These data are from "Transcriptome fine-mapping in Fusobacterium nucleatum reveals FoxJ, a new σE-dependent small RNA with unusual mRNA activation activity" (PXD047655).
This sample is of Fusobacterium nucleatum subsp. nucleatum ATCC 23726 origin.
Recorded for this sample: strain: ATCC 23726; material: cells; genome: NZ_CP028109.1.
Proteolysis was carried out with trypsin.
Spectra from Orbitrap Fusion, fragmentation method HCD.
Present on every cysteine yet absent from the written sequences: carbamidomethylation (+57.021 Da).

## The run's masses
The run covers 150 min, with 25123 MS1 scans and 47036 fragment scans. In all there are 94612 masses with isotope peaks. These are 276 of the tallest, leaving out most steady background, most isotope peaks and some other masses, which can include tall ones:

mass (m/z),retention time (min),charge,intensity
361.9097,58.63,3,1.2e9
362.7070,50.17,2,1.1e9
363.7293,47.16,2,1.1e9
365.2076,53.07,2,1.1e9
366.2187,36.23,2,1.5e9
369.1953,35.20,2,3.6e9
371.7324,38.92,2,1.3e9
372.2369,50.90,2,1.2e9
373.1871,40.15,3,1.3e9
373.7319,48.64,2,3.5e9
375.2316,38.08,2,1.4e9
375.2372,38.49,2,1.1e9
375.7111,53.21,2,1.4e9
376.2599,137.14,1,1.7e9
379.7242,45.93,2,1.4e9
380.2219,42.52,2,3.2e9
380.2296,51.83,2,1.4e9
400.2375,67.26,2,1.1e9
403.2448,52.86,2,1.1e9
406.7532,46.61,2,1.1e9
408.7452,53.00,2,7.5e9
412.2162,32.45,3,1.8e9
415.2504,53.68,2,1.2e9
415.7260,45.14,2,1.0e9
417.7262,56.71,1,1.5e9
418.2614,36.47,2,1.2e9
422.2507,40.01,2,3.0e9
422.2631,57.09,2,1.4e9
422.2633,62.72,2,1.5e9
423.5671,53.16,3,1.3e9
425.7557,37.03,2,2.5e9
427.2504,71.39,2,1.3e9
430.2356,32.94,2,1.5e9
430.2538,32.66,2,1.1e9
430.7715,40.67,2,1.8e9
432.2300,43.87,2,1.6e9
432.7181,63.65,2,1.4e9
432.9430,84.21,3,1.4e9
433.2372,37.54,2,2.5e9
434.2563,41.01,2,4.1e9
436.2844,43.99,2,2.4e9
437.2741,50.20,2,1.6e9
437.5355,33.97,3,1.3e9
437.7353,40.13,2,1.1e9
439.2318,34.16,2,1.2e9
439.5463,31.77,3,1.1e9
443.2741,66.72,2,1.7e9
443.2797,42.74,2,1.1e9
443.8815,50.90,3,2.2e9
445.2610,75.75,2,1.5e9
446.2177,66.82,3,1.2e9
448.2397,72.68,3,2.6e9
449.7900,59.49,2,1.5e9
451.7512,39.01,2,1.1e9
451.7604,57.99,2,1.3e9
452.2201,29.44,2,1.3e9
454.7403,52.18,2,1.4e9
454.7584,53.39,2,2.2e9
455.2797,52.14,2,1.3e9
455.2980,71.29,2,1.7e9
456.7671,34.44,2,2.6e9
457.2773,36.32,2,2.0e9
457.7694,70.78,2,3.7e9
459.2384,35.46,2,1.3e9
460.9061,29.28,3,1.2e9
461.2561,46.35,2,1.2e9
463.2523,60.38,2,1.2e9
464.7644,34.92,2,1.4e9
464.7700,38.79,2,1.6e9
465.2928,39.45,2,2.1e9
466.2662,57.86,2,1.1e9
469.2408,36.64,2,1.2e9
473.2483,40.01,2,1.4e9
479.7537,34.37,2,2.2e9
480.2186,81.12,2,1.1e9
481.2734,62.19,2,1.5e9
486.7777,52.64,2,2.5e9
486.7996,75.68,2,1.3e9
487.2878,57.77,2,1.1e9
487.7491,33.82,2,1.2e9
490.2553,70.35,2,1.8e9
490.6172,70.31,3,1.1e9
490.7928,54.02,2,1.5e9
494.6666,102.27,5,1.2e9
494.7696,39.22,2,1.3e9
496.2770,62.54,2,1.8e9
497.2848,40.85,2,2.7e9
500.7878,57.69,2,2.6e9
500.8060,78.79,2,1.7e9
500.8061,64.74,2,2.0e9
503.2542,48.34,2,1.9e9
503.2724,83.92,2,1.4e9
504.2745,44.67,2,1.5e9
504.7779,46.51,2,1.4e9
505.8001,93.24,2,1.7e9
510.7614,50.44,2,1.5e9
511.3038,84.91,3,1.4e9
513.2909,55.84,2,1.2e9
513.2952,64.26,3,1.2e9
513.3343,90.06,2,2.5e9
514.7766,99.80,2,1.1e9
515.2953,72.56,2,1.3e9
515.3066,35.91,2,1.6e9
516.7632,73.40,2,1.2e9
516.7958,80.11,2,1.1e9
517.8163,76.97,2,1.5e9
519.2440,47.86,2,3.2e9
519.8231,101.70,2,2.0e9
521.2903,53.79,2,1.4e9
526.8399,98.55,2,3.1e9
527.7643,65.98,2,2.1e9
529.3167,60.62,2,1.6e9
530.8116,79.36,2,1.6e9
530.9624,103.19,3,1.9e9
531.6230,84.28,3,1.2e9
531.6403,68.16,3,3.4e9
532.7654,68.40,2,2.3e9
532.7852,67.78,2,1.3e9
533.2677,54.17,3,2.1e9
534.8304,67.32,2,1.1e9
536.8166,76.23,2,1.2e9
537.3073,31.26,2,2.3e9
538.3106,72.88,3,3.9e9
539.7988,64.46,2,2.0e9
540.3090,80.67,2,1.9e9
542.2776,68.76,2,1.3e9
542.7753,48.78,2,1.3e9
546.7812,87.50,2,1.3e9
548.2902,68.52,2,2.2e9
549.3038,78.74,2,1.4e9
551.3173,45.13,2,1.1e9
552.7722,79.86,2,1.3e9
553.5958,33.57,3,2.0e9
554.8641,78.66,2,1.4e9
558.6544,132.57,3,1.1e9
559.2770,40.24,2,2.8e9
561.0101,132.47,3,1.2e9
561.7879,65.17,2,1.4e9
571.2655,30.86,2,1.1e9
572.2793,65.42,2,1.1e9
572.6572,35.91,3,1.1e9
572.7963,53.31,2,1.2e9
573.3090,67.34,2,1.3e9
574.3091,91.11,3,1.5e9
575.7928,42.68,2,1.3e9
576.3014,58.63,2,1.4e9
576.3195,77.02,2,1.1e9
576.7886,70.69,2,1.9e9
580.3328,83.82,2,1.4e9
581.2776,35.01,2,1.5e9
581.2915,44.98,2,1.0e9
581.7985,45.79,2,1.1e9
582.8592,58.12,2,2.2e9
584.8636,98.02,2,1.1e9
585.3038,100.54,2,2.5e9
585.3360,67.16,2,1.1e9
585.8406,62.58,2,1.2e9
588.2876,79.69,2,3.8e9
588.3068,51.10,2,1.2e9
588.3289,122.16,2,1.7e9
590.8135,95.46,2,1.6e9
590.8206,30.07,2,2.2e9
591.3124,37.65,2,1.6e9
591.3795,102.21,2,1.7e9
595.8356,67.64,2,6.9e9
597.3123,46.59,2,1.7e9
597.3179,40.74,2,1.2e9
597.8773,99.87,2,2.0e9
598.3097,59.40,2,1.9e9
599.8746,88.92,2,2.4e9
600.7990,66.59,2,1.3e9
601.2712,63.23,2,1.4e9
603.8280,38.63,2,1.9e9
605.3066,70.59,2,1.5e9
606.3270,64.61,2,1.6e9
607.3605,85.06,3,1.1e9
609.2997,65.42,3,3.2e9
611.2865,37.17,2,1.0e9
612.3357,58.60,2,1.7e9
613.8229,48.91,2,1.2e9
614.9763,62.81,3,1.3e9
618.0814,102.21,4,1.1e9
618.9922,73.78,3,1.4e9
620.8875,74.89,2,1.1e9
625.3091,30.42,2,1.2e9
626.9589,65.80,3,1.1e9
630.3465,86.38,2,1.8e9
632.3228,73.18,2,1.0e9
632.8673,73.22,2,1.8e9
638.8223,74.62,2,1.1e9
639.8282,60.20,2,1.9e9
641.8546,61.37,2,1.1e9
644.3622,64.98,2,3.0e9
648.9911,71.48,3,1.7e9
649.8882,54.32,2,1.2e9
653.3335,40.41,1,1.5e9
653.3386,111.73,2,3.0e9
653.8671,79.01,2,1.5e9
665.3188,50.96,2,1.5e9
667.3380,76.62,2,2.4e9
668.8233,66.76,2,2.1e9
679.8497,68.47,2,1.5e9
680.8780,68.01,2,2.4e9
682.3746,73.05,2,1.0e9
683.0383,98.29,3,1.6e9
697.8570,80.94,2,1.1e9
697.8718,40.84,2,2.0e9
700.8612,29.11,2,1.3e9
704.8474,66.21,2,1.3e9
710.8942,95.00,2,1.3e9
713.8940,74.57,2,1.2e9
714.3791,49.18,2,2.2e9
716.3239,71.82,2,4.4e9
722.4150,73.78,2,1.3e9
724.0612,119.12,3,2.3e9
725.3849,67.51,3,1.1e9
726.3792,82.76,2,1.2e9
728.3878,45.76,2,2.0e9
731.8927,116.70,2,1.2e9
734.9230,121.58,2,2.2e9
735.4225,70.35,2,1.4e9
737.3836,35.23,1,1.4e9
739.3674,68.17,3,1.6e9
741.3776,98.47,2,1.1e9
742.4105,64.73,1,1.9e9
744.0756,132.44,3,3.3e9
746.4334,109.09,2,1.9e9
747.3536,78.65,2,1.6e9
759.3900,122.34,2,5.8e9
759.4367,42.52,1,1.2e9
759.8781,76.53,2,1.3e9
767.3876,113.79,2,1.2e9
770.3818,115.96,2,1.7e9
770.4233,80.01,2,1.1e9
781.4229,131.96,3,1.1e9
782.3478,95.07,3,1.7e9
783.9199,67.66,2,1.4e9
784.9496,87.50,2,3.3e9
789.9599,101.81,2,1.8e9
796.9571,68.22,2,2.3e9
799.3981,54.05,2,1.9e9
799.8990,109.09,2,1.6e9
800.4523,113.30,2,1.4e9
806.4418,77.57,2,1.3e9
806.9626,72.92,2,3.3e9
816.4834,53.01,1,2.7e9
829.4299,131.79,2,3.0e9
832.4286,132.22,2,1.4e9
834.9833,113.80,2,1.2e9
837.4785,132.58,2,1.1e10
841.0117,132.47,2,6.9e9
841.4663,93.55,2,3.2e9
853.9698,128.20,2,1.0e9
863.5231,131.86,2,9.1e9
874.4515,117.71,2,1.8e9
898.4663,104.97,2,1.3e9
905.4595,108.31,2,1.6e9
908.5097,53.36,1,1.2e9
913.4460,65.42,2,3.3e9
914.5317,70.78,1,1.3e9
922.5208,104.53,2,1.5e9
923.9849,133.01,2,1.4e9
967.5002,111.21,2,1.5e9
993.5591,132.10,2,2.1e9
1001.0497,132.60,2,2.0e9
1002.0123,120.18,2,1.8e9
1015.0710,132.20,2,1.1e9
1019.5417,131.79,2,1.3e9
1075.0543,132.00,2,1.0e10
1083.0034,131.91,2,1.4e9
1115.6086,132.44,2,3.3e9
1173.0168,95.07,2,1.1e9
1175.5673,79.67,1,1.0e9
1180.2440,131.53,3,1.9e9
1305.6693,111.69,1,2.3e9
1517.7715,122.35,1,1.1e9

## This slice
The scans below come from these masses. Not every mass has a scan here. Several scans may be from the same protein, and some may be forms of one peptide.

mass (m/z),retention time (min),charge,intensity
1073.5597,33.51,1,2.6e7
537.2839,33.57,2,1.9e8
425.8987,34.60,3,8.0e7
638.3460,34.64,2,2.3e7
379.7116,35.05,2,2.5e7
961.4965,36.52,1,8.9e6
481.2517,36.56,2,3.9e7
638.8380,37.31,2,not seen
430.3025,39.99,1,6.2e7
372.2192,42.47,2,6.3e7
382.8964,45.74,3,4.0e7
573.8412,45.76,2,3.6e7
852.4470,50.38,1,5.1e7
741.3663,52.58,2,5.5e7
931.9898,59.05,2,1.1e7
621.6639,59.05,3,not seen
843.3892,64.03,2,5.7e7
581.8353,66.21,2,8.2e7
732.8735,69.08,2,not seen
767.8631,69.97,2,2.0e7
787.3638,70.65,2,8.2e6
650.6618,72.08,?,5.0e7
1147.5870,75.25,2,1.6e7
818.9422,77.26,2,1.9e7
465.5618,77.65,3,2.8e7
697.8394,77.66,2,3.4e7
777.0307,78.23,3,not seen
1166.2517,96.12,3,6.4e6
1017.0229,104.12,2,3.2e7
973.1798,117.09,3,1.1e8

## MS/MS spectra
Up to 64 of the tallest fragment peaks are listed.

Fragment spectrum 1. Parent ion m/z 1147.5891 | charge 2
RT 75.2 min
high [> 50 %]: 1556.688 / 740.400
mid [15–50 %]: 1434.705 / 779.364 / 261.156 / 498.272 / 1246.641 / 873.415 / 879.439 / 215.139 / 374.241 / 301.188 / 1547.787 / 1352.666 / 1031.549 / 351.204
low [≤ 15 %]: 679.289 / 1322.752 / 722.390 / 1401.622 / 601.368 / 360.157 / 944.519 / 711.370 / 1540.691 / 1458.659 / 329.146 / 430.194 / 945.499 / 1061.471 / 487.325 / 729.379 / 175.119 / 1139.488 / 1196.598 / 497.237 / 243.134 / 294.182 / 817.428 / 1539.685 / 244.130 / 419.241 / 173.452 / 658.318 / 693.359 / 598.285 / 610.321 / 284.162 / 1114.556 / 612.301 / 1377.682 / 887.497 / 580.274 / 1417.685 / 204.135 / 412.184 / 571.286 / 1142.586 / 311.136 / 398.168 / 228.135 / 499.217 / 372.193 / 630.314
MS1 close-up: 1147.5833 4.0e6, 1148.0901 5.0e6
What each peak is:
ion	m/z
y(2) +NK	261.156
y(3) +I	374.241
y(4) +I	487.325
y(5) +N	601.368
y(8) +GTQ	887.497
y(9) +G	944.519
y(10) +S	1031.549
y(12) +SQ	1246.641
y(13) +M	1377.682
y(14) +G	1434.705
y(15) +L	1547.787
b(2) +IT	215.139
y(2)-NH3	244.130
y(11)-NH3	1142.586
y(14)-NH3	1417.685
b(3)-H2O	284.162
b(7)-H2O	630.314
b(8)-H2O	729.379
Proposed peptides:
1) ITSTGTSVLGMSQSGGTQNIINK	0.99

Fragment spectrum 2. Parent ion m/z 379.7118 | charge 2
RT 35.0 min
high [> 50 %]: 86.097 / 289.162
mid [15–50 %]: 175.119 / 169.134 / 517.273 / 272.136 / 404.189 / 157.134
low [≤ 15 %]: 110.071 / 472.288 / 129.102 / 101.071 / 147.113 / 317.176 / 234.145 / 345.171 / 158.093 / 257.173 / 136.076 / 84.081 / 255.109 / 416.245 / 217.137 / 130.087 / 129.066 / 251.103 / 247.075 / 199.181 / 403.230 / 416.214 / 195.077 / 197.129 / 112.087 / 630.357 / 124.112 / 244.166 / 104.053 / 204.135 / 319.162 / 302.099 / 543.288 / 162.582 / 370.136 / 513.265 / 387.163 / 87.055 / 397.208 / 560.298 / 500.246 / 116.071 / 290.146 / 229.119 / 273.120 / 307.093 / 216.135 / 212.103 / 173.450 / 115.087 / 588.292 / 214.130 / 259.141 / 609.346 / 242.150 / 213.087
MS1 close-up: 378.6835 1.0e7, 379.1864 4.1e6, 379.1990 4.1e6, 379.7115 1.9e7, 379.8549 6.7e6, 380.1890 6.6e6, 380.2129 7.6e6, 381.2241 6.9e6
What each peak is:
ion	m/z
y(1) +R	175.119
y(2) +N	289.162
y(3) +D	404.189
y(4) +L	517.273
y(4)++	259.141
y(5) +I	630.357
b(2) +GA	129.066
b(3) +I	242.150
y(1)-NH3	158.093
y(2)-NH3	272.136
y(3)-NH3	387.163
y(4)-NH3	500.246
a(2)	101.071
internal LD	229.119
imm L/I	86.097
imm N	87.055
imm R-NH3	112.087
Proposed peptides:
1) GAILDNR	0.98

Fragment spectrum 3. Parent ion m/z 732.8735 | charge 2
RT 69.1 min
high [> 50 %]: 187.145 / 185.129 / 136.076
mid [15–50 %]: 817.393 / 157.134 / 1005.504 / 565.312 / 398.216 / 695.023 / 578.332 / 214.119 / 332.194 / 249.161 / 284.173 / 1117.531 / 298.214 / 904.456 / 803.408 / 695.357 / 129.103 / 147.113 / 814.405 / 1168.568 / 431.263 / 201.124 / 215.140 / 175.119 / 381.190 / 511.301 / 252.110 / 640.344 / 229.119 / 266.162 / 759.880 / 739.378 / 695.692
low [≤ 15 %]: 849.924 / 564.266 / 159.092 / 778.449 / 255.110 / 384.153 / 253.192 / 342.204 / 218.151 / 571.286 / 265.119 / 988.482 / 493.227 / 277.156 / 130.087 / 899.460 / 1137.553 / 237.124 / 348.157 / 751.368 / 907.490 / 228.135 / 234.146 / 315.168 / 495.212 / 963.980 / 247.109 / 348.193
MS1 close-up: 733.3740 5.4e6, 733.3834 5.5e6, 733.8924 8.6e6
What each peak is:
ion	m/z
y(1) +K	147.113
y(2) +A	218.151
y(3) +N	332.194
y(4) +V	431.263
y(5) +F	578.332
y(7) +SI	778.449
y(8) +E	907.490
b(2) +TI	215.140
y(1)-H2O	129.103
y(1)-NH3	130.087
y(2)-NH3	201.124
y(3)-NH3	315.168
a(2)	187.145
internal SIF	348.193
Proposed peptides:
1) TINNDESIFVNAK	0.99
Probable co-eluting peptide: LALYTTYEINHK [z=2] - b(2) 185.129, y(2) 284.173, b(3) 298.214, y(3) 398.216, y(4) 511.301, y(5) 640.344, y(6) 803.408, y(7) 904.456, y(8) 1005.504, y(9) 1168.568

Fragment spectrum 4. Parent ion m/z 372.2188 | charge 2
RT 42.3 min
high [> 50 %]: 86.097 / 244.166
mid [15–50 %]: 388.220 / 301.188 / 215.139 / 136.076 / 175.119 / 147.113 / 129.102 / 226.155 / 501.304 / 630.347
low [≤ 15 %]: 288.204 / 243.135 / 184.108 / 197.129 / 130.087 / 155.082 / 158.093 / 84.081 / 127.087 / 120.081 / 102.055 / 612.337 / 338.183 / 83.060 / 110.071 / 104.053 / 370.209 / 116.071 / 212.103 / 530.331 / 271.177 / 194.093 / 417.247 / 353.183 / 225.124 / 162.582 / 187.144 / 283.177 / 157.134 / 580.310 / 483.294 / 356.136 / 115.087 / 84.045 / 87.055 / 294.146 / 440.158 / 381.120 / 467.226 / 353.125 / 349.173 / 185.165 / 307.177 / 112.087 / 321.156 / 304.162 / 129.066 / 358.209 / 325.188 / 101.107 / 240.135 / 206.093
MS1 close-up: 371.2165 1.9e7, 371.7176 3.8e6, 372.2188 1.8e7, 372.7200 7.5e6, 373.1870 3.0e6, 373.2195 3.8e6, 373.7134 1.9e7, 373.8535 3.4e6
What each peak is:
ion	m/z
y(1) +K	147.113
y(2) +P	244.166
y(3) +G	301.188
y(4) +S	388.220
y(5) +L	501.304
y(6) +E	630.347
b(2) +IE	243.135
y(1)-H2O	129.102
y(1)-NH3	130.087
y(2)-H2O	226.155
y(3)-H2O	283.177
y(4)-H2O	370.209
y(5)-H2O	483.294
y(6)-H2O	612.337
b(2)-H2O	225.124
a(2)	215.139
internal GP-CO	127.087
internal GP	155.082
imm E-H2O	84.045
imm K-NH3	84.081
imm L/I	86.097
imm K	101.107
imm E	102.055
Proposed peptides:
1) IELSGPK	0.99

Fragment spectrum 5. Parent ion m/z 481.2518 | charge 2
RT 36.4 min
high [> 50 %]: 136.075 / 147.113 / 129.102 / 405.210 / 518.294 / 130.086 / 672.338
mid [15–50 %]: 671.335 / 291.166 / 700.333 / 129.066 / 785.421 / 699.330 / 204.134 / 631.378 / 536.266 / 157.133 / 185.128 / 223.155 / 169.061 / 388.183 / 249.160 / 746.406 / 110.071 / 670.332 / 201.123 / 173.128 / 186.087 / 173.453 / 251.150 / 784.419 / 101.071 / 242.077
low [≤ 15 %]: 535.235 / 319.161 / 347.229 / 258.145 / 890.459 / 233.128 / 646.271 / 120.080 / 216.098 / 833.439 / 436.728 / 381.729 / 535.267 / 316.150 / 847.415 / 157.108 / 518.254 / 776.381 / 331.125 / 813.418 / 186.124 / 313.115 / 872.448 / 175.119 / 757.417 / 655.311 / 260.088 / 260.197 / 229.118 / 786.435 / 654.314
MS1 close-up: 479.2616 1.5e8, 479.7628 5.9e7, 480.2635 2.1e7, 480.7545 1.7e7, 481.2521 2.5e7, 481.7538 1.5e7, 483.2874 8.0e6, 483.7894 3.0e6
What each peak is:
ion	m/z
y(1) +K	147.113
y(2) +G	204.134
y(3) +S	291.166
y(4) +N	405.210
y(5) +I	518.294
y(6) +L	631.378
y(7) +D	746.406
y(8) +S	833.439
y(9) +G	890.459
b(2) +AG	129.066
b(3) +S	216.098
b(4) +D	331.125
b(7) +LIN	671.335
y(1)-H2O	129.102
y(1)-NH3	130.086
y(2)-H2O	186.124
y(4)-NH3	388.183
y(9)-H2O	872.448
y(9)-H2O++	436.728
b(4)-H2O	313.115
b(7)-NH3	654.314
a(2)	101.071
internal DL-CO	201.123
internal DL	229.118
internal GSD-H2O	242.077
internal GSD	260.088
internal SDL	316.150
Proposed peptides:
1) AGSDLINSGK	0.99

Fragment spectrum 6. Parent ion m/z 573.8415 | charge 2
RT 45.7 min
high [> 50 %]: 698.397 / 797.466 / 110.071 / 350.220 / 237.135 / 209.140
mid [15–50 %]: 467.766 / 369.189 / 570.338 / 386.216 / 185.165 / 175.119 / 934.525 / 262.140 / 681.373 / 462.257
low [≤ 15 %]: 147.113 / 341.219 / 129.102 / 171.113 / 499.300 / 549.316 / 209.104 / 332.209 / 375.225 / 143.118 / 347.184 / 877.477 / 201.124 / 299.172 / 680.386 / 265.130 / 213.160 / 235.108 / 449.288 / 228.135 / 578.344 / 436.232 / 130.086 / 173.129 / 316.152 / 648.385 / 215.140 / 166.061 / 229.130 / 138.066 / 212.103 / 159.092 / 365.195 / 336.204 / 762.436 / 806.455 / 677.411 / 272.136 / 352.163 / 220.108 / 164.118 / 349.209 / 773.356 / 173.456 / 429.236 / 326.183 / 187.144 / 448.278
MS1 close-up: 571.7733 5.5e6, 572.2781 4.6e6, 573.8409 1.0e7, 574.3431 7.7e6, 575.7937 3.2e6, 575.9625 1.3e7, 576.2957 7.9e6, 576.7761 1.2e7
What each peak is:
ion	m/z
y(1) +R	175.119
y(3) +PN	386.216
y(4) +I	499.300
y(5) +A	570.338
y(6) +Q	698.397
y(7) +V	797.466
y(8) +H	934.525
y(8)++	467.766
b(2) +IV	213.160
b(3) +H	350.220
b(4) +V	449.288
b(6) +QA	648.385
y(2)-NH3	272.136
y(3)-NH3	369.189
y(6)-NH3	681.373
b(3)-H2O	332.209
a(2)	185.165
internal VH-CO	209.140
internal PN	212.103
internal VQ	228.135
internal VH	237.135
internal VQA	299.172
internal VHV	336.204
internal HVQ	365.195
internal HVQA	436.232
imm H	110.071
Proposed peptides:
1) IVHVQAIPNR	0.99

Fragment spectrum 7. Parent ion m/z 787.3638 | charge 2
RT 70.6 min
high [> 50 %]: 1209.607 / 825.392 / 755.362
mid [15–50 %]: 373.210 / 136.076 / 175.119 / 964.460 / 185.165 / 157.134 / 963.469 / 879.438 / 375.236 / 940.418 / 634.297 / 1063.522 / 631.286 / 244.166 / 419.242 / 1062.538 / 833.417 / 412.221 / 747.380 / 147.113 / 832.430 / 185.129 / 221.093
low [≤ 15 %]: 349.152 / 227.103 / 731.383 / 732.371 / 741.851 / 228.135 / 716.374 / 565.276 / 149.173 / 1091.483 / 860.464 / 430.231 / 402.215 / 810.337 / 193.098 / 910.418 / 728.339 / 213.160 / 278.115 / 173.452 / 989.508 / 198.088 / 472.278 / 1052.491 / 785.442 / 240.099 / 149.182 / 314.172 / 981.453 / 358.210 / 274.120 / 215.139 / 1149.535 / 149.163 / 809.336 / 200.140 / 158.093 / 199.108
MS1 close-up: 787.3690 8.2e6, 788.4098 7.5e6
What each peak is:
ion	m/z
y(1) +K	147.113
y(2) +P	244.166
y(8)	910.418
y(9) +A	981.453
y(10) +A	1052.491
b(2) +YG	221.093
a(2)	193.098
imm Y	136.076
Proposed peptides:
1) YGIGMAAGYSEETPK	0.80
2) something unlisted	0.20
Probable co-eluting peptide: GSFGYVMTGEGNTVR [z=2] - y(1) 175.119, b(4) 349.152, y(3) 375.236, y(8) 833.417, y(9) 964.460, y(10) 1063.522

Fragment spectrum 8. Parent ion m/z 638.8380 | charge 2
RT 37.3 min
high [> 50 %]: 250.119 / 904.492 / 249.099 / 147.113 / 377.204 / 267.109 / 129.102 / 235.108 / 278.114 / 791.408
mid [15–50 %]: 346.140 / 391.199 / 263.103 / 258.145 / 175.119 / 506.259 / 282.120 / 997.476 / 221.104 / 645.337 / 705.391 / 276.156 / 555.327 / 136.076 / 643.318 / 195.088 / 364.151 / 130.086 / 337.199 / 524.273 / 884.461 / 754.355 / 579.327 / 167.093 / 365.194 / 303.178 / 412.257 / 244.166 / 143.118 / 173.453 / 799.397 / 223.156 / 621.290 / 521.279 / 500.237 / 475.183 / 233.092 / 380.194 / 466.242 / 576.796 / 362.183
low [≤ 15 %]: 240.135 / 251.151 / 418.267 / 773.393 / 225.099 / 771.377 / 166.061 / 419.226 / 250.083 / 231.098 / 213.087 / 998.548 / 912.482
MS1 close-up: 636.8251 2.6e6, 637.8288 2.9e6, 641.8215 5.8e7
What each peak is:
ion	m/z
y(1) +K	147.113
y(4) +GTI	418.267
y(5) +H	555.327
y(7) +EN(deam)	799.397
y(8) +I	912.482
b(4)	365.194
y(1)-H2O	129.102
y(1)-NH3	130.086
y(7)-H2O++	391.199
b(10)-H2O++	500.237
a(2)	143.118
a(4)	337.199
Proposed peptides:
1) GLGHIEN(deam)HGTIK	0.80
2) something unlisted	0.20

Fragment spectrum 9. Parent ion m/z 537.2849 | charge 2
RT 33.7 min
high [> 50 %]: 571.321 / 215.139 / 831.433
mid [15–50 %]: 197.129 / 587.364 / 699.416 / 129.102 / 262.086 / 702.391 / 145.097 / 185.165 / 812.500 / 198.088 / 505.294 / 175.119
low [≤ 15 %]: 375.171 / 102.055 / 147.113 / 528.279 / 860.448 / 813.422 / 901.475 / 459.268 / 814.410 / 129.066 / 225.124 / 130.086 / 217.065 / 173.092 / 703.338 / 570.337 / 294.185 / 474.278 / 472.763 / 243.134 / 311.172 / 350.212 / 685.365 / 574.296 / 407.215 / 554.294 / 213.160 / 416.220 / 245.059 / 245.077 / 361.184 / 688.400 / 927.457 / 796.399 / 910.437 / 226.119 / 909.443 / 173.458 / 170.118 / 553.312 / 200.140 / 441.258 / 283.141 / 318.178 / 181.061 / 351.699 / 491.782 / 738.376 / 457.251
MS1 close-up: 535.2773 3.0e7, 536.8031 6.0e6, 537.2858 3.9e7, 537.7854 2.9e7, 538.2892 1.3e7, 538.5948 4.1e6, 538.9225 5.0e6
What each peak is:
ion	m/z
y(1) +K	147.113
y(3) +GN	318.178
y(4) +R	474.278
y(5) +L	587.364
y(5)++	294.185
y(6) +D	702.391
y(6)++	351.699
y(7) +E	831.433
y(7)++	416.220
y(8)++ +I	472.763
b(2) +EI	243.134
b(8)	927.457
y(1)-H2O	129.102
y(1)-NH3	130.086
y(4)-NH3	457.251
y(5)-NH3	570.337
y(6)-NH3	685.365
y(7)-NH3	814.410
b(2)-H2O	225.124
b(6)-H2O	738.376
b(8)-H2O	909.443
a(1)	102.055
a(2)	215.139
prec-H2O++	528.279
internal ED	245.077
internal LRGN	441.258
Proposed peptides:
1) EIEDLRGNK	0.99
Probable co-eluting peptide: M(ox)NIKPIGER [z=2] - y(1) 175.119, b(2) 262.086, y(3) 361.184, b(3) 375.171, y(5) 571.321, y(6) 699.416, y(7) 812.500

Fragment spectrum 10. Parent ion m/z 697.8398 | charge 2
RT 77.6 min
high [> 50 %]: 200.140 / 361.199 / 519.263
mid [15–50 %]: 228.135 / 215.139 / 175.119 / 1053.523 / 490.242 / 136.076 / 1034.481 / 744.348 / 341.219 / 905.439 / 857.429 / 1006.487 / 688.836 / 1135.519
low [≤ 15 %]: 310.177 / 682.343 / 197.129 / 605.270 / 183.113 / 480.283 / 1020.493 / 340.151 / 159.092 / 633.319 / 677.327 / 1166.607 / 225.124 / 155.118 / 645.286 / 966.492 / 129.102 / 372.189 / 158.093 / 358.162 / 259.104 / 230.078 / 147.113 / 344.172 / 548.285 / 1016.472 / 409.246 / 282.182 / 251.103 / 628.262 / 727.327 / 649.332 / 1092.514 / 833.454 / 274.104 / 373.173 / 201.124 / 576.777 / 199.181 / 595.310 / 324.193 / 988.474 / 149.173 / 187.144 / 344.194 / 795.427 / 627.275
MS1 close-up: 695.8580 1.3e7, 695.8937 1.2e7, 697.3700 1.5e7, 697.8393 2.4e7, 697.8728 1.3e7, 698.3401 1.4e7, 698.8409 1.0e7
What each peak is:
ion	m/z
y(1) +R	175.119
y(2) +W	361.199
y(3) +E	490.242
y(4) +D	605.270
y(7)++ +YLR	519.263
y(8)++ +D	576.777
y(9)++ +L	633.319
b(3) +ELD	358.162
b(7)	905.439
b(8) +E	1034.481
y(1)-NH3	158.093
y(2)-NH3	344.172
y(5)-NH3	744.348
y(6)-NH3	857.429
y(7)-NH3	1020.493
y(8)-NH3	1135.519
b(2)-H2O	225.124
b(3)-H2O	340.151
b(8)-H2O	1016.472
a(2)	215.139
a(8)	1006.487
prec-H2O++	688.836
internal DYLR	548.285
imm Y	136.076
imm W	159.092
Proposed peptides:
1) ELDYLRDEWR	0.99

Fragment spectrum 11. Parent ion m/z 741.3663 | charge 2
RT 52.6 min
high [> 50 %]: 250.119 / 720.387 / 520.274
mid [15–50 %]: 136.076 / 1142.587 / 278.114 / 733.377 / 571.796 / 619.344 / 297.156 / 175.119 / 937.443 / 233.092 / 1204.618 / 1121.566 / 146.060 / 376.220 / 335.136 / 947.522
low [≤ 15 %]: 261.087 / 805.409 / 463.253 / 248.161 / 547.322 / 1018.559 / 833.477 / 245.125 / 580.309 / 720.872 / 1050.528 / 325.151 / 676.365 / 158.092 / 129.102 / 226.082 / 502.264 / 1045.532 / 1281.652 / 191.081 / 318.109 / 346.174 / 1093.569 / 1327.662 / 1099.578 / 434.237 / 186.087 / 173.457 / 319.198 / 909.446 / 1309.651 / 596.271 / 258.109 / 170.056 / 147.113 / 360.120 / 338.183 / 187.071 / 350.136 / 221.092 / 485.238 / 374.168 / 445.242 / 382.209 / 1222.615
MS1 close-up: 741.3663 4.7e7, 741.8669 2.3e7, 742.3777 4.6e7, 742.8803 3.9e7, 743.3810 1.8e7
What each peak is:
ion	m/z
y(1) +K	147.113
y(2) +T	248.161
y(3) +A	319.198
y(4) +G	376.220
y(5) +S	463.253
y(6) +G	520.274
y(7) +V	619.344
y(8) +T	720.387
y(9) +I	833.477
y(10) +N	947.522
y(11) +A	1018.559
y(13) +GE	1204.618
b(2) +NY	278.114
b(3) +G	335.136
y(1)-H2O	129.102
y(5)-H2O	445.242
y(6)-H2O	502.264
b(2)-NH3	261.087
b(3)-NH3	318.109
a(2)	250.119
internal AN-CO	158.092
internal AN	186.087
internal GE	187.071
internal YG	221.092
internal GEA	258.109
internal YGE	350.136
imm Y	136.076
Proposed peptides:
1) NYGEANITVGSGATK	0.99

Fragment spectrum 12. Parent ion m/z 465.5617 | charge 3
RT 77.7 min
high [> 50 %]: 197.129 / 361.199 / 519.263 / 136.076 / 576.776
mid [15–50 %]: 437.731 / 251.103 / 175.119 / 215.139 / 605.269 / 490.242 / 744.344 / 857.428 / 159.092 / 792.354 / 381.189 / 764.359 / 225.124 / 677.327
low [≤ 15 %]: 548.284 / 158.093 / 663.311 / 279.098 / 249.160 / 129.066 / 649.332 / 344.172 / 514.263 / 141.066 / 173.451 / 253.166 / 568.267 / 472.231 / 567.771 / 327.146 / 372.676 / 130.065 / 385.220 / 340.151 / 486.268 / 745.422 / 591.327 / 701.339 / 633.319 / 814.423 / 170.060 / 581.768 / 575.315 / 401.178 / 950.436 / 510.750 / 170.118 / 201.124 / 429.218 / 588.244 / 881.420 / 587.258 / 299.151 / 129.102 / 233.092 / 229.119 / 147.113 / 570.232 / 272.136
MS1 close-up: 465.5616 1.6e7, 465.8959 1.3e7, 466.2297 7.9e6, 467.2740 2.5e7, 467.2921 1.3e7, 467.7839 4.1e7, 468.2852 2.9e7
Same neutral mass as scan 10, in a different charge state and at about the same time. The peaks in common include scan 10's y(1), y(2), y(3), y(4), y(7)++, y(8)++ and y(9)++.
What each peak is:
ion	m/z
y(1) +R	175.119
y(2) +W	361.199
y(3) +E	490.242
y(4) +D	605.269
y(5)++ +R	381.189
y(6)++ +L	437.731
y(7)++ +Y	519.263
y(8)++ +D	576.776
y(9)++ +L	633.319
y(1)-NH3	158.093
y(2)-NH3	344.172
y(3)-H2O	472.231
y(4)-H2O	587.258
y(4)-NH3	588.244
y(5)-NH3	744.344
y(5)-NH3++	372.676
y(6)-NH3	857.428
y(6)-NH3++	429.218
y(7)-NH3++	510.750
y(8)-H2O++	567.771
y(8)-NH3++	568.267
b(2)-H2O	225.124
b(3)-H2O	340.151
a(2)	215.139
internal LD-CO	201.124
internal LD	229.119
internal DY-CO	251.103
internal RD	272.136
internal DY	279.098
internal LRD	385.220
internal RDE	401.178
internal LRDE	514.263
internal DYLR	548.284
imm Y	136.076
imm W	159.092
Proposed peptides:
1) ELDYLRDEWR	0.99

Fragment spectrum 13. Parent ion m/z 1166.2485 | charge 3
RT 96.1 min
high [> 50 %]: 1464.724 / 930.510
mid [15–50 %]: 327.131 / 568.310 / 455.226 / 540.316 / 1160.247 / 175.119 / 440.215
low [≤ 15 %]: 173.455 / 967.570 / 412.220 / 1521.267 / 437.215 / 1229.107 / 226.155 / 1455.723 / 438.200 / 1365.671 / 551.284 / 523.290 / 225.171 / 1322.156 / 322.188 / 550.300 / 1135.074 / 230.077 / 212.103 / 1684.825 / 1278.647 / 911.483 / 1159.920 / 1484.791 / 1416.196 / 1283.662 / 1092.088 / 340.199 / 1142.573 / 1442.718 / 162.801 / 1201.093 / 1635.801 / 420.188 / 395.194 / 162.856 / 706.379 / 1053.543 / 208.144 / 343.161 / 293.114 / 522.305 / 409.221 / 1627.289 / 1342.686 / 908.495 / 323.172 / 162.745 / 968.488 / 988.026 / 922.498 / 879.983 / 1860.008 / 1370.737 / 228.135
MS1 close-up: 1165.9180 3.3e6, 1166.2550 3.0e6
What each peak is:
ion	m/z
y(1) +R	175.119
y(9)	967.570
y(16)++	879.983
y(17) +T	1860.008
y(17)++	930.510
y(18)++ +D	988.026
y(19)++ +M	1053.543
y(20)++ +Y	1135.074
y(22)++ +GM	1229.107
y(23)++ +V	1278.647
y(24)++ +S	1322.156
y(25)++ +S	1365.671
y(26)++ +T	1416.196
y(27)++ +P	1464.724
y(28)++ +I	1521.267
y(30)++ +ND	1635.801
b(2) +KP	226.155
b(3) +N	340.199
b(4) +D	455.226
b(5) +I	568.310
y(13)-NH3	1484.791
y(27)-H2O++	1455.723
y(30)-NH3++	1627.289
b(2)-H2O	208.144
b(3)-H2O	322.188
b(3)-NH3	323.172
b(4)-H2O	437.215
b(4)-NH3	438.200
b(5)-H2O	550.300
b(5)-NH3	551.284
a(5)	540.316
prec-H2O+++	1159.920
prec-NH3+++	1160.247
internal PN	212.103
internal IN	228.135
internal ND	230.077
internal PND	327.131
internal NDI	343.161
internal PNDI	440.215
Proposed peptides:
1) KPNDIPTSSVGMYMDTSGINYTRPINNIGALR at M+1	0.99

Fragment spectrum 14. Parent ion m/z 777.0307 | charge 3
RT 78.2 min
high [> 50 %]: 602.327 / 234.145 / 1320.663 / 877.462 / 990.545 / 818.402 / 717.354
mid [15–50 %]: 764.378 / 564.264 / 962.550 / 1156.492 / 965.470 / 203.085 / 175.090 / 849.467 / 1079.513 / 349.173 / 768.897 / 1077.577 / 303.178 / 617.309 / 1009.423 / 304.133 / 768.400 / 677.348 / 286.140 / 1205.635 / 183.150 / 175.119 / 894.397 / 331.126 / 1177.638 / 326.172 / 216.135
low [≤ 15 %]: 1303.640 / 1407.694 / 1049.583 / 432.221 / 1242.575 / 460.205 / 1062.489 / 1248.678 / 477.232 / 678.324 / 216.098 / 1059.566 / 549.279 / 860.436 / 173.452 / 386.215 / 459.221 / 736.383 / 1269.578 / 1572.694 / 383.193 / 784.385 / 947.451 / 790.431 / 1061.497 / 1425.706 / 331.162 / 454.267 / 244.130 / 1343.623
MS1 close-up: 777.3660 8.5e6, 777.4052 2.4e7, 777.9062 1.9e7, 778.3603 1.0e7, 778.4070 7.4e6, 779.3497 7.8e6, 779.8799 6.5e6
What each peak is:
ion	m/z
y(1) +R	175.119
y(2) +Q	303.178
y(3) +E	432.221
y(5) +GL	602.327
y(6) +D	717.354
y(7) +T	818.402
y(8) +F	965.470
y(9) +N	1079.513
y(10) +Y	1242.575
y(11) +T	1343.623
y(13) +ND	1572.694
b(2) +MA	203.085
b(3) +T	304.133
y(8)-H2O	947.451
y(9)-H2O	1061.497
y(9)-NH3	1062.489
a(2)	175.090
internal DGL	286.140
internal PID	326.172
internal NDT	331.126
internal PIDK	454.267
internal KNDT	459.221
Proposed peptides:
1) MATPIDKNDTYNFTDGLEQR	0.99
Probable co-eluting peptide: RLMSEFLLSQDSK [z=2] - y(2) 234.145, y(3) 349.173, y(4) 477.232, y(5) 564.264, b(5) 617.309, y(6) 677.348, b(6) 764.378, y(7) 790.431, b(7) 877.462, b(8) 990.545, b(9) 1077.577, b(10) 1205.635, b(11) 1320.663, b(12) 1407.694

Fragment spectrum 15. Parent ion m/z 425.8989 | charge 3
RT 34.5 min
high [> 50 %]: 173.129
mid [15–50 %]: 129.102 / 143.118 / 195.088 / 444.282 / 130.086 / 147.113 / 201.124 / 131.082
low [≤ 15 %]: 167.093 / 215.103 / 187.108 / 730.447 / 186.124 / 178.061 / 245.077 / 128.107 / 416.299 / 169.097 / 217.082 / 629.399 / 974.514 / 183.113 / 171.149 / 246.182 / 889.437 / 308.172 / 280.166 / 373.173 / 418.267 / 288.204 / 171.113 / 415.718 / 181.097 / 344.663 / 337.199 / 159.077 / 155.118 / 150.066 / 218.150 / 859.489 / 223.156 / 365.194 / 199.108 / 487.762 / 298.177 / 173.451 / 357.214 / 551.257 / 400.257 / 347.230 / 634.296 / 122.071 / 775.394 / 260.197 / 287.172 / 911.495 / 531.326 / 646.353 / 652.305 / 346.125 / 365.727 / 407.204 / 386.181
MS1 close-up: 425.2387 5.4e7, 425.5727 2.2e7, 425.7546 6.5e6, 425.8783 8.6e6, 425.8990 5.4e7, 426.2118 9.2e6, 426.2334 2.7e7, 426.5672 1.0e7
What each peak is:
ion	m/z
y(1) +K	147.113
y(2) +I	260.197
y(4) +GT	418.267
y(8)	911.495
b(2) +GL	171.113
b(4) +GH	365.194
y(1)-H2O	129.102
y(1)-NH3	130.086
y(4)-H2O	400.257
y(4)-NH3++	201.124
a(2)	143.118
a(4)	337.199
internal LGH	308.172
Proposed peptides:
1) GLGHIENHGTIK	0.90
Probable co-eluting peptide: TVVDETGKPTVK [z=3] - y(2) 246.182, y(3) 347.230, y(4) 444.282, y(6) 629.399, y(7) 730.447, y(8) 859.489, y(9) 974.514

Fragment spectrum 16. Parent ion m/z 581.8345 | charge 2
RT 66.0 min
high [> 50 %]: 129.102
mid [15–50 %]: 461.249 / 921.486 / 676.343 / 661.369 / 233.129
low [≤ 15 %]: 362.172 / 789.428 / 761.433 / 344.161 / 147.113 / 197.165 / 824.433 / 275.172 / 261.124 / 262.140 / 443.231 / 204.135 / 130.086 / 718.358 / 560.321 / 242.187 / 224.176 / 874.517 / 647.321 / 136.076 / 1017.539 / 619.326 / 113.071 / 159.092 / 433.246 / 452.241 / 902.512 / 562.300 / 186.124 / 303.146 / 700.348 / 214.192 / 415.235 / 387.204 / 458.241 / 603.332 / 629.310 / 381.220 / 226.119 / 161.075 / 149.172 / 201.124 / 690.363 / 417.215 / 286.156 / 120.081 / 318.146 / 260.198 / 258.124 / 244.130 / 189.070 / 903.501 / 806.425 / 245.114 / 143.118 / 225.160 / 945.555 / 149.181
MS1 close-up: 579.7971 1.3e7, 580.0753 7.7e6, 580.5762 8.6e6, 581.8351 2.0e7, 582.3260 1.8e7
What each peak is:
ion	m/z
y(1) +K	147.113
y(2) +G	204.135
y(3) +A	275.172
y(4) +W	461.249
y(5) +V	560.321
y(6) +T	661.369
y(7) +Y	824.433
y(8) +P	921.486
b(2) +KI	242.187
y(1)-H2O	129.102
y(1)-NH3	130.086
y(2)-H2O	186.124
y(7)-H2O	806.425
y(8)-H2O++	452.241
y(9)-NH3	1017.539
b(2)-H2O	224.176
b(2)-NH3	225.160
a(2)	214.192
internal PYT-H2O	344.161
internal PYT	362.172
internal TVW	387.204
internal TVWA	458.241
internal PYTVW	647.321
internal PYTVWA	718.358
imm Y	136.076
imm W	159.092
Proposed peptides:
1) KIPYTVWAGK	0.99
Probable co-eluting peptide: YRIENLIDK [z=2] - y(2) 262.140, b(4) 562.300, b(5) 676.343, b(6) 789.428, b(7) 902.512

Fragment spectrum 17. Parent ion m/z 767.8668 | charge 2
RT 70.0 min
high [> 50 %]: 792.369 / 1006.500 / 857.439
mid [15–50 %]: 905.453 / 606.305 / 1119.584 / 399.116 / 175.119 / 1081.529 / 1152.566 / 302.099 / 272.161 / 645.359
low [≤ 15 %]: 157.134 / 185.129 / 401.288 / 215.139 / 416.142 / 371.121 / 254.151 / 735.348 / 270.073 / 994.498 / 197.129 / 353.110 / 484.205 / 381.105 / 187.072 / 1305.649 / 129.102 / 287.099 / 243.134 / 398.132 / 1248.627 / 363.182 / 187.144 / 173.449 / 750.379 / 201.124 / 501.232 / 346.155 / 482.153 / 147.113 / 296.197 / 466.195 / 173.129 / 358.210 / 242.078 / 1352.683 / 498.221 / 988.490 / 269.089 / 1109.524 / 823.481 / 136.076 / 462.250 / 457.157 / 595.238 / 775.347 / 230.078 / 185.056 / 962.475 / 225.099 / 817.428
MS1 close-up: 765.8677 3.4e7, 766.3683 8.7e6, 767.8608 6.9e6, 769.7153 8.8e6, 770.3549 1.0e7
What each peak is:
ion	m/z
y(1) +R	175.119
y(3) +GM	363.182
y(4) +V	462.250
y(6) +GS	606.305
y(7) +E	735.348
y(8) +G	792.369
y(9) +I	905.453
y(10) +T	1006.500
y(11) +I	1119.584
y(12) +E	1248.627
y(13) +G	1305.649
b(2) +NN(deam)	230.078
b(3) +G	287.099
b(4) +E	416.142
y(3)-NH3	346.155
y(8)-NH3	775.347
y(10)-H2O	988.490
b(3)-H2O	269.089
b(3)-NH3	270.073
b(4)-H2O	398.132
b(4)-NH3	399.116
internal GE	187.072
internal IT-CO	187.144
internal IT-H2O	197.129
internal IT	215.139
internal EI	243.134
internal TIG-H2O	254.151
internal TIG	272.161
internal N(deam)GE	302.099
Proposed peptides:
1) NN(deam)GEITIGEGSVGMR	0.95

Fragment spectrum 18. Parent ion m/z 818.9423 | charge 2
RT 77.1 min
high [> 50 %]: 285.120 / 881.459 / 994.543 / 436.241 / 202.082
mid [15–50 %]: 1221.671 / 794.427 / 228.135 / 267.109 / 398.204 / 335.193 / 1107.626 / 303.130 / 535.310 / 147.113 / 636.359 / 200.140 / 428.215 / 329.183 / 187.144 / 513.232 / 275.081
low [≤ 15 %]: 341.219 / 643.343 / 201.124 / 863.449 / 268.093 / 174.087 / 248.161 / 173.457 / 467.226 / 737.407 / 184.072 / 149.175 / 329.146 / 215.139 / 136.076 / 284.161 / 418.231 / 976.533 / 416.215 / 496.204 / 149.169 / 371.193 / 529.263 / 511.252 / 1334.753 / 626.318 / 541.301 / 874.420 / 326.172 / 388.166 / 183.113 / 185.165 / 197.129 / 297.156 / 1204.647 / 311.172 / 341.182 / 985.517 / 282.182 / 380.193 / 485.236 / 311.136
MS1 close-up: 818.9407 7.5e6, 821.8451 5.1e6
What each peak is:
ion	m/z
y(1) +K	147.113
y(2) +T	248.161
y(3) +S	335.193
y(4) +T	436.241
y(5) +V	535.310
y(6) +T	636.359
y(7) +T	737.407
y(8) +G	794.427
y(9) +S	881.459
y(10) +L	994.543
y(11) +L	1107.626
y(12) +N	1221.671
y(13) +I	1334.753
b(2) +NS	202.082
b(3) +T	303.130
b(4) +I	416.215
b(6) +NL	643.343
y(4)-H2O	418.231
y(9)-H2O	863.449
y(10)-H2O	976.533
y(12)-NH3	1204.647
b(2)-H2O	184.072
b(3)-H2O	285.120
b(4)-H2O	398.204
b(5)-NH3	513.232
b(6)-NH3	626.318
a(2)	174.087
internal LS-H2O	183.113
internal TI-CO	187.144
internal TI-H2O	197.129
internal IN-CO	200.140
internal LS	201.124
internal TI	215.139
internal IN	228.135
internal TIN-H2O	311.172
internal TIN	329.183
internal INL	341.219
Proposed peptides:
1) NSTINLLSGTTVTSTK	0.99

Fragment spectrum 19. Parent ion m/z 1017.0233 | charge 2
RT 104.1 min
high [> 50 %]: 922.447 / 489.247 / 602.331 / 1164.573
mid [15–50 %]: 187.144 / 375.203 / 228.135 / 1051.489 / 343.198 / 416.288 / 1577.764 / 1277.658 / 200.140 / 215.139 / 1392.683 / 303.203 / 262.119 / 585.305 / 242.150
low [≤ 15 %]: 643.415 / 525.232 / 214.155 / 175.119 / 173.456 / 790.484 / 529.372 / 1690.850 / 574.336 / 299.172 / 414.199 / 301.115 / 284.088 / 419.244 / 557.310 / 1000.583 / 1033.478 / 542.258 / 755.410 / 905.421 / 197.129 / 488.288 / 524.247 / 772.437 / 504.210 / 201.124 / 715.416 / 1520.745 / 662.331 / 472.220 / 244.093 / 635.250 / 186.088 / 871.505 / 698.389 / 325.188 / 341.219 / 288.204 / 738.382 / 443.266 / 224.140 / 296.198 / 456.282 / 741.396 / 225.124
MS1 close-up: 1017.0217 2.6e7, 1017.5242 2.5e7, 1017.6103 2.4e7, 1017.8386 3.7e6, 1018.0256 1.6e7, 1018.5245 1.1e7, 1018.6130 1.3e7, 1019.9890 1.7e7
What each peak is:
ion	m/z
y(1) +R	175.119
y(2) +I	288.204
y(3) +M	419.244
y(5) +NE	662.331
y(7) +PY	922.447
y(8) +E	1051.489
y(9) +I	1164.573
y(10) +I	1277.658
y(11) +D	1392.683
y(12) +Q	1520.745
y(13) +G	1577.764
y(14) +L	1690.850
b(2) +TI	215.139
b(3) +Q	343.198
b(4) +L	456.282
y(7)-NH3	905.421
y(8)-H2O	1033.478
b(2)-H2O	197.129
b(3)-H2O	325.188
b(7)-H2O	738.382
a(2)	187.144
internal GQ	186.088
internal IQ-CO	214.155
internal IQ	242.150
internal QD	244.093
internal QLG	299.172
internal GQD	301.115
internal LGQD	414.199
internal EPYN	504.210
internal PYNEM	635.250
Proposed peptides:
1) TIQLGQDIIEPYNEMIR	0.99

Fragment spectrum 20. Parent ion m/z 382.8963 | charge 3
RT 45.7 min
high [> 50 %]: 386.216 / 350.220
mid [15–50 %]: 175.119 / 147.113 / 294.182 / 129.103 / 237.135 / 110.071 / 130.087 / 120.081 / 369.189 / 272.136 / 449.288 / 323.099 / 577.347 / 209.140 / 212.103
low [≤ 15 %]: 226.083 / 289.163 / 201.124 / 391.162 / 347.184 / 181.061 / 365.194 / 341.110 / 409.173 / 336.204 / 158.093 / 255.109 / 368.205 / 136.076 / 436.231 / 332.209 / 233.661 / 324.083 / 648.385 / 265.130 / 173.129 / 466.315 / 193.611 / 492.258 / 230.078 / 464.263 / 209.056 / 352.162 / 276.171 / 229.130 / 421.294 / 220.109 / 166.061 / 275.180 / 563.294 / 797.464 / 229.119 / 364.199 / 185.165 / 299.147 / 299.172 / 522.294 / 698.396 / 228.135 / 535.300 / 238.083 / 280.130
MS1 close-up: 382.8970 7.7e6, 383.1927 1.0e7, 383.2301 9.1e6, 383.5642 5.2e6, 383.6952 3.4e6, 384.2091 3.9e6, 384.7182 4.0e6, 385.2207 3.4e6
Same neutral mass as scan 6, at another charge and at about the same time. The peaks in common include scan 6's b(3), b(4), b(6), y(1), y(3), y(6) and y(7).
What each peak is:
ion	m/z
y(1) +R	175.119
y(2) +N	289.163
y(3) +P	386.216
y(3)++	193.611
y(6) +QAI	698.396
y(7) +V	797.464
b(3) +IVH	350.220
b(4) +V	449.288
b(5) +Q	577.347
b(6) +A	648.385
y(1)-NH3	158.093
y(2)-NH3	272.136
y(3)-H2O	368.205
y(3)-NH3	369.189
b(3)-H2O	332.209
a(2)	185.165
a(4)	421.294
internal VH-CO	209.140
internal PN	212.103
internal VQ	228.135
internal VH	237.135
internal VQA	299.172
internal VHV	336.204
internal HVQ	365.194
internal HVQA	436.231
internal VHVQ	464.263
imm H	110.071
Proposed peptides:
1) IVHVQAIPNR	0.99

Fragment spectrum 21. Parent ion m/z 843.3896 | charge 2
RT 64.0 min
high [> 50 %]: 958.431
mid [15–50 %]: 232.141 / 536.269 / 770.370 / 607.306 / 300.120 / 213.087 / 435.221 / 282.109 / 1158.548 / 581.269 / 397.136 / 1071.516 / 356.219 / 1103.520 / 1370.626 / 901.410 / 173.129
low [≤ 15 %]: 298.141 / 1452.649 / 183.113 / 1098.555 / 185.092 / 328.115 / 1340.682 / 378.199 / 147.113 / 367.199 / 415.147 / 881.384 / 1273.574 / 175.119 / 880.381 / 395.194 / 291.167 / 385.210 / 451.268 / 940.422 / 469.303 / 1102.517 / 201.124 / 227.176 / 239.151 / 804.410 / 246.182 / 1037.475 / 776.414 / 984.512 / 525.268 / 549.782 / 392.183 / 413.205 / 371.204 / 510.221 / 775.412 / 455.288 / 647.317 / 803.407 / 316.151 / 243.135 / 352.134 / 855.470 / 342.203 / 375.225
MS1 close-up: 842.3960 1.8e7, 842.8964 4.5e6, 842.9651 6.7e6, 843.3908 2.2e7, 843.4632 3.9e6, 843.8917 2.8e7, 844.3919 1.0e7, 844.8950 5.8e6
What each peak is:
ion	m/z
y(1) +K	147.113
y(3) +GS	291.167
y(4) +S	378.199
y(5) +G	435.221
y(6) +T	536.269
y(7) +A	607.306
y(8) +Y	770.370
y(9) +M	901.410
y(10) +G	958.431
y(11) +I	1071.516
y(12) +S	1158.548
y(13) +D	1273.574
y(14) +P	1370.626
b(2) +VT	201.124
b(3) +D	316.151
b(4) +P	413.205
y(10)-H2O	940.422
b(2)-H2O	183.113
b(3)-H2O	298.141
b(4)-H2O	395.194
b(5)-H2O	510.221
a(2)	173.129
a(4)	385.210
internal DP-CO	185.092
internal DP	213.087
internal PDS-H2O	282.109
internal PDS	300.120
internal DPD	328.115
internal GMY	352.134
internal DPDS	415.147
Proposed peptides:
1) VTDPDSIGMYATGSGSK	0.99

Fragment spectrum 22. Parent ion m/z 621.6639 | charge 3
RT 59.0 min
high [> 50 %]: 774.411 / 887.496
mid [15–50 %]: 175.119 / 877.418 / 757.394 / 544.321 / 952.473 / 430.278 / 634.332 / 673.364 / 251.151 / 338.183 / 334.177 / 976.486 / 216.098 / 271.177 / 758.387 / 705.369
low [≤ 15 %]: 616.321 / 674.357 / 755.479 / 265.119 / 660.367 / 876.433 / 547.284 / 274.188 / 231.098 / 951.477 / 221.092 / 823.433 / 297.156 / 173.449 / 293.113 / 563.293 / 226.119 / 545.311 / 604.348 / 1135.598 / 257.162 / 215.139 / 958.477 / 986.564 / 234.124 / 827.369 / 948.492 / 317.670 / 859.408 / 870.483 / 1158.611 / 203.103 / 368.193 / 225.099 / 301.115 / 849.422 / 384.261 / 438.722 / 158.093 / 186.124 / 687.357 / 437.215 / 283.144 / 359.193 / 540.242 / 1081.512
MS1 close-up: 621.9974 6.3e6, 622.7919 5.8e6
What each peak is:
ion	m/z
y(1) +R	175.119
y(2) +V	274.188
y(4) +GV	430.278
y(5) +N	544.321
y(6) +E	673.364
y(7) +T	774.411
y(8) +I	887.496
y(9) +V	986.564
y(11) +N(deam)G	1158.611
b(2) +IH	251.151
b(3) +S	338.183
b(6) +PAG	563.293
b(7) +A	634.332
b(7)++	317.670
b(8) +A	705.369
b(10) +N(deam)G	877.418
b(11) +V	976.486
y(1)-NH3	158.093
y(2)-NH3	257.162
b(7)-H2O	616.321
b(8)-H2O	687.357
b(10)-H2O	859.408
b(11)-H2O	958.477
a(10)	849.422
a(11)	948.492
internal TE-CO	203.103
internal IT	215.139
internal HS	225.099
internal PAG	226.119
internal TE	231.098
internal PAGA	297.156
internal ENG	301.115
internal PAGAA	368.193
Proposed peptides:
1) IHSPAGAAN(deam)GVITENGVVR	0.90

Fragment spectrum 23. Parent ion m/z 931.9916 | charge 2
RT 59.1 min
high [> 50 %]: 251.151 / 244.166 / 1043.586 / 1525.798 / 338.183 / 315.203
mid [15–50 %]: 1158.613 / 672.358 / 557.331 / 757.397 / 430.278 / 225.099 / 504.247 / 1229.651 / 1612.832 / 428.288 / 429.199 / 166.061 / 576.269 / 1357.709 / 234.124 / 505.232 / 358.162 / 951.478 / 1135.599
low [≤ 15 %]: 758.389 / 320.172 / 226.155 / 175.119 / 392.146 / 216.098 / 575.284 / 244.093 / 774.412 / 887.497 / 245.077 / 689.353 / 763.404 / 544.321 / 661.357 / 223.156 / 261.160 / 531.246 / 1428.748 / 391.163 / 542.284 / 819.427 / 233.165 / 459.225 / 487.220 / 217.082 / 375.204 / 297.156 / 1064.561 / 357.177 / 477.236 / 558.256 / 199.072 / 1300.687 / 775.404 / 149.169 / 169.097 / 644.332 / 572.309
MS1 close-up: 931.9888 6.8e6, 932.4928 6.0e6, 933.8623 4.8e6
Same neutral mass as scan 22, at another charge and at about the same time. Shared peaks include that scan's b(2), b(3), y(1), y(4), y(5), y(7), y(8) and y(11).
What each peak is:
ion	m/z
y(1) +R	175.119
y(4) +GVV	430.278
y(5) +N	544.321
y(7) +TE	774.412
y(8) +I	887.497
y(10) +GV	1043.586
y(11) +N(deam)	1158.613
y(12) +A	1229.651
y(13) +A	1300.687
y(14) +G	1357.709
y(15) +A	1428.748
y(16) +P	1525.798
y(16)++	763.404
y(17) +S	1612.832
b(2) +IH	251.151
b(3) +S	338.183
b(3)-H2O	320.172
a(2)	223.156
internal PA	169.097
internal EN-CO	216.098
internal HS	225.099
internal EN	244.093
internal PAGA	297.156
Proposed peptides:
1) IHSPAGAAN(deam)GVITENGVVR	0.99

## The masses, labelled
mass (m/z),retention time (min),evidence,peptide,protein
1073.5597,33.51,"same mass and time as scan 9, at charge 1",EIEDLRGNK,Autotransporter domain-containing protein (A0ABN5J2N5)
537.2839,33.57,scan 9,EIEDLRGNK,Autotransporter domain-containing protein (A0ABN5J2N5)
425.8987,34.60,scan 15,GLGHIENHGTIK,Autotransporter domain-containing protein (A0ABN5J2N5)
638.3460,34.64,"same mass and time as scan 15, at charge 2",GLGHIENHGTIK,Autotransporter domain-containing protein (A0ABN5J2N5)
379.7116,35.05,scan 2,GAILDNR,Autotransporter domain-containing protein (A0ABN5J2N5)
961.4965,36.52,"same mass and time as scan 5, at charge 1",AGSDLINSGK,Autotransporter domain-containing protein (A0ABN5J2N5)
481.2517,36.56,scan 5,AGSDLINSGK,Autotransporter domain-containing protein (A0ABN5J2N5)
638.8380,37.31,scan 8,GLGHIEN(deam)HGTIK (uncertain),"Autotransporter domain-containing protein (A0ABN5J2N5), if the peptide is right"
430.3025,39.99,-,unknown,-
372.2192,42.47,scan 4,IELSGPK,Autotransporter domain-containing protein (A0ABN5J2N5)
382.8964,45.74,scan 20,IVHVQAIPNR,Autotransporter domain-containing protein (A0ABN5J2N5)
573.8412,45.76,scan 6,IVHVQAIPNR,Autotransporter domain-containing protein (A0ABN5J2N5)
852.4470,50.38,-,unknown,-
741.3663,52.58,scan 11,NYGEANITVGSGATK,Autotransporter domain-containing protein (A0ABN5J2N5)
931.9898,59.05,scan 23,IHSPAGAAN(deam)GVITENGVVR,Autotransporter domain-containing protein (A0ABN5J2N5)
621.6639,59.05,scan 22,IHSPAGAAN(deam)GVITENGVVR,Autotransporter domain-containing protein (A0ABN5J2N5)
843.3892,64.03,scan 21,VTDPDSIGMYATGSGSK,Autotransporter domain-containing protein (A0ABN5J2N5)
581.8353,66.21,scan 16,KIPYTVWAGK,Autotransporter domain-containing protein (A0ABN5J2N5)
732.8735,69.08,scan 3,TINNDESIFVNAK,Autotransporter domain-containing protein (A0ABN5J2N5)
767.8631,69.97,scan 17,NN(deam)GEITIGEGSVGMR,Autotransporter domain-containing protein (A0ABN5J2N5)
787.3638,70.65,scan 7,YGIGMAAGYSEETPK (uncertain),"Autotransporter domain-containing protein (A0ABN5J2N5), if the peptide is right"
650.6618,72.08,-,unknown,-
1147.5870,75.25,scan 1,ITSTGTSVLGMSQSGGTQNIINK,Autotransporter domain-containing protein (A0ABN5J2N5)
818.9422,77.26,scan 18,NSTINLLSGTTVTSTK,Autotransporter domain-containing protein (A0ABN5J2N5)
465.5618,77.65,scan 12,ELDYLRDEWR,Autotransporter domain-containing protein (A0ABN5J2N5)
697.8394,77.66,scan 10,ELDYLRDEWR,Autotransporter domain-containing protein (A0ABN5J2N5)
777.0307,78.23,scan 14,MATPIDKNDTYNFTDGLEQR,Autotransporter domain-containing protein (A0ABN5J2N5)
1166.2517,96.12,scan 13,KPNDIPTSSVGMYMDTSGINYTRPINNIGALR at M+1,Autotransporter domain-containing protein (A0ABN5J2N5)
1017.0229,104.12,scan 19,TIQLGQDIIEPYNEMIR,Autotransporter domain-containing protein (A0ABN5J2N5)
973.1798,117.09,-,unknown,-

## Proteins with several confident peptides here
- Scans 1, 2, 3, 4, 5, 6, 9, 10, 11, 12, 13, 14, 15, 16, 17, 18, 19, 20, 21, 22 and 23: 18 peptides of Autotransporter domain-containing protein (C7Y58_02630, A0ABN5J2N5). These scans cover residues 1350-1378, 1411-1420, 1439-1453, 1467-1489, 1772-1800, 1807-1813, 1850-1856, 1878-1892, 1904-1912, 1915-1933, 1937-1978, 1999-2015, 2050-2079 and 2136-2145 of its 2429 residues. Scans 7 and 8 may belong here too.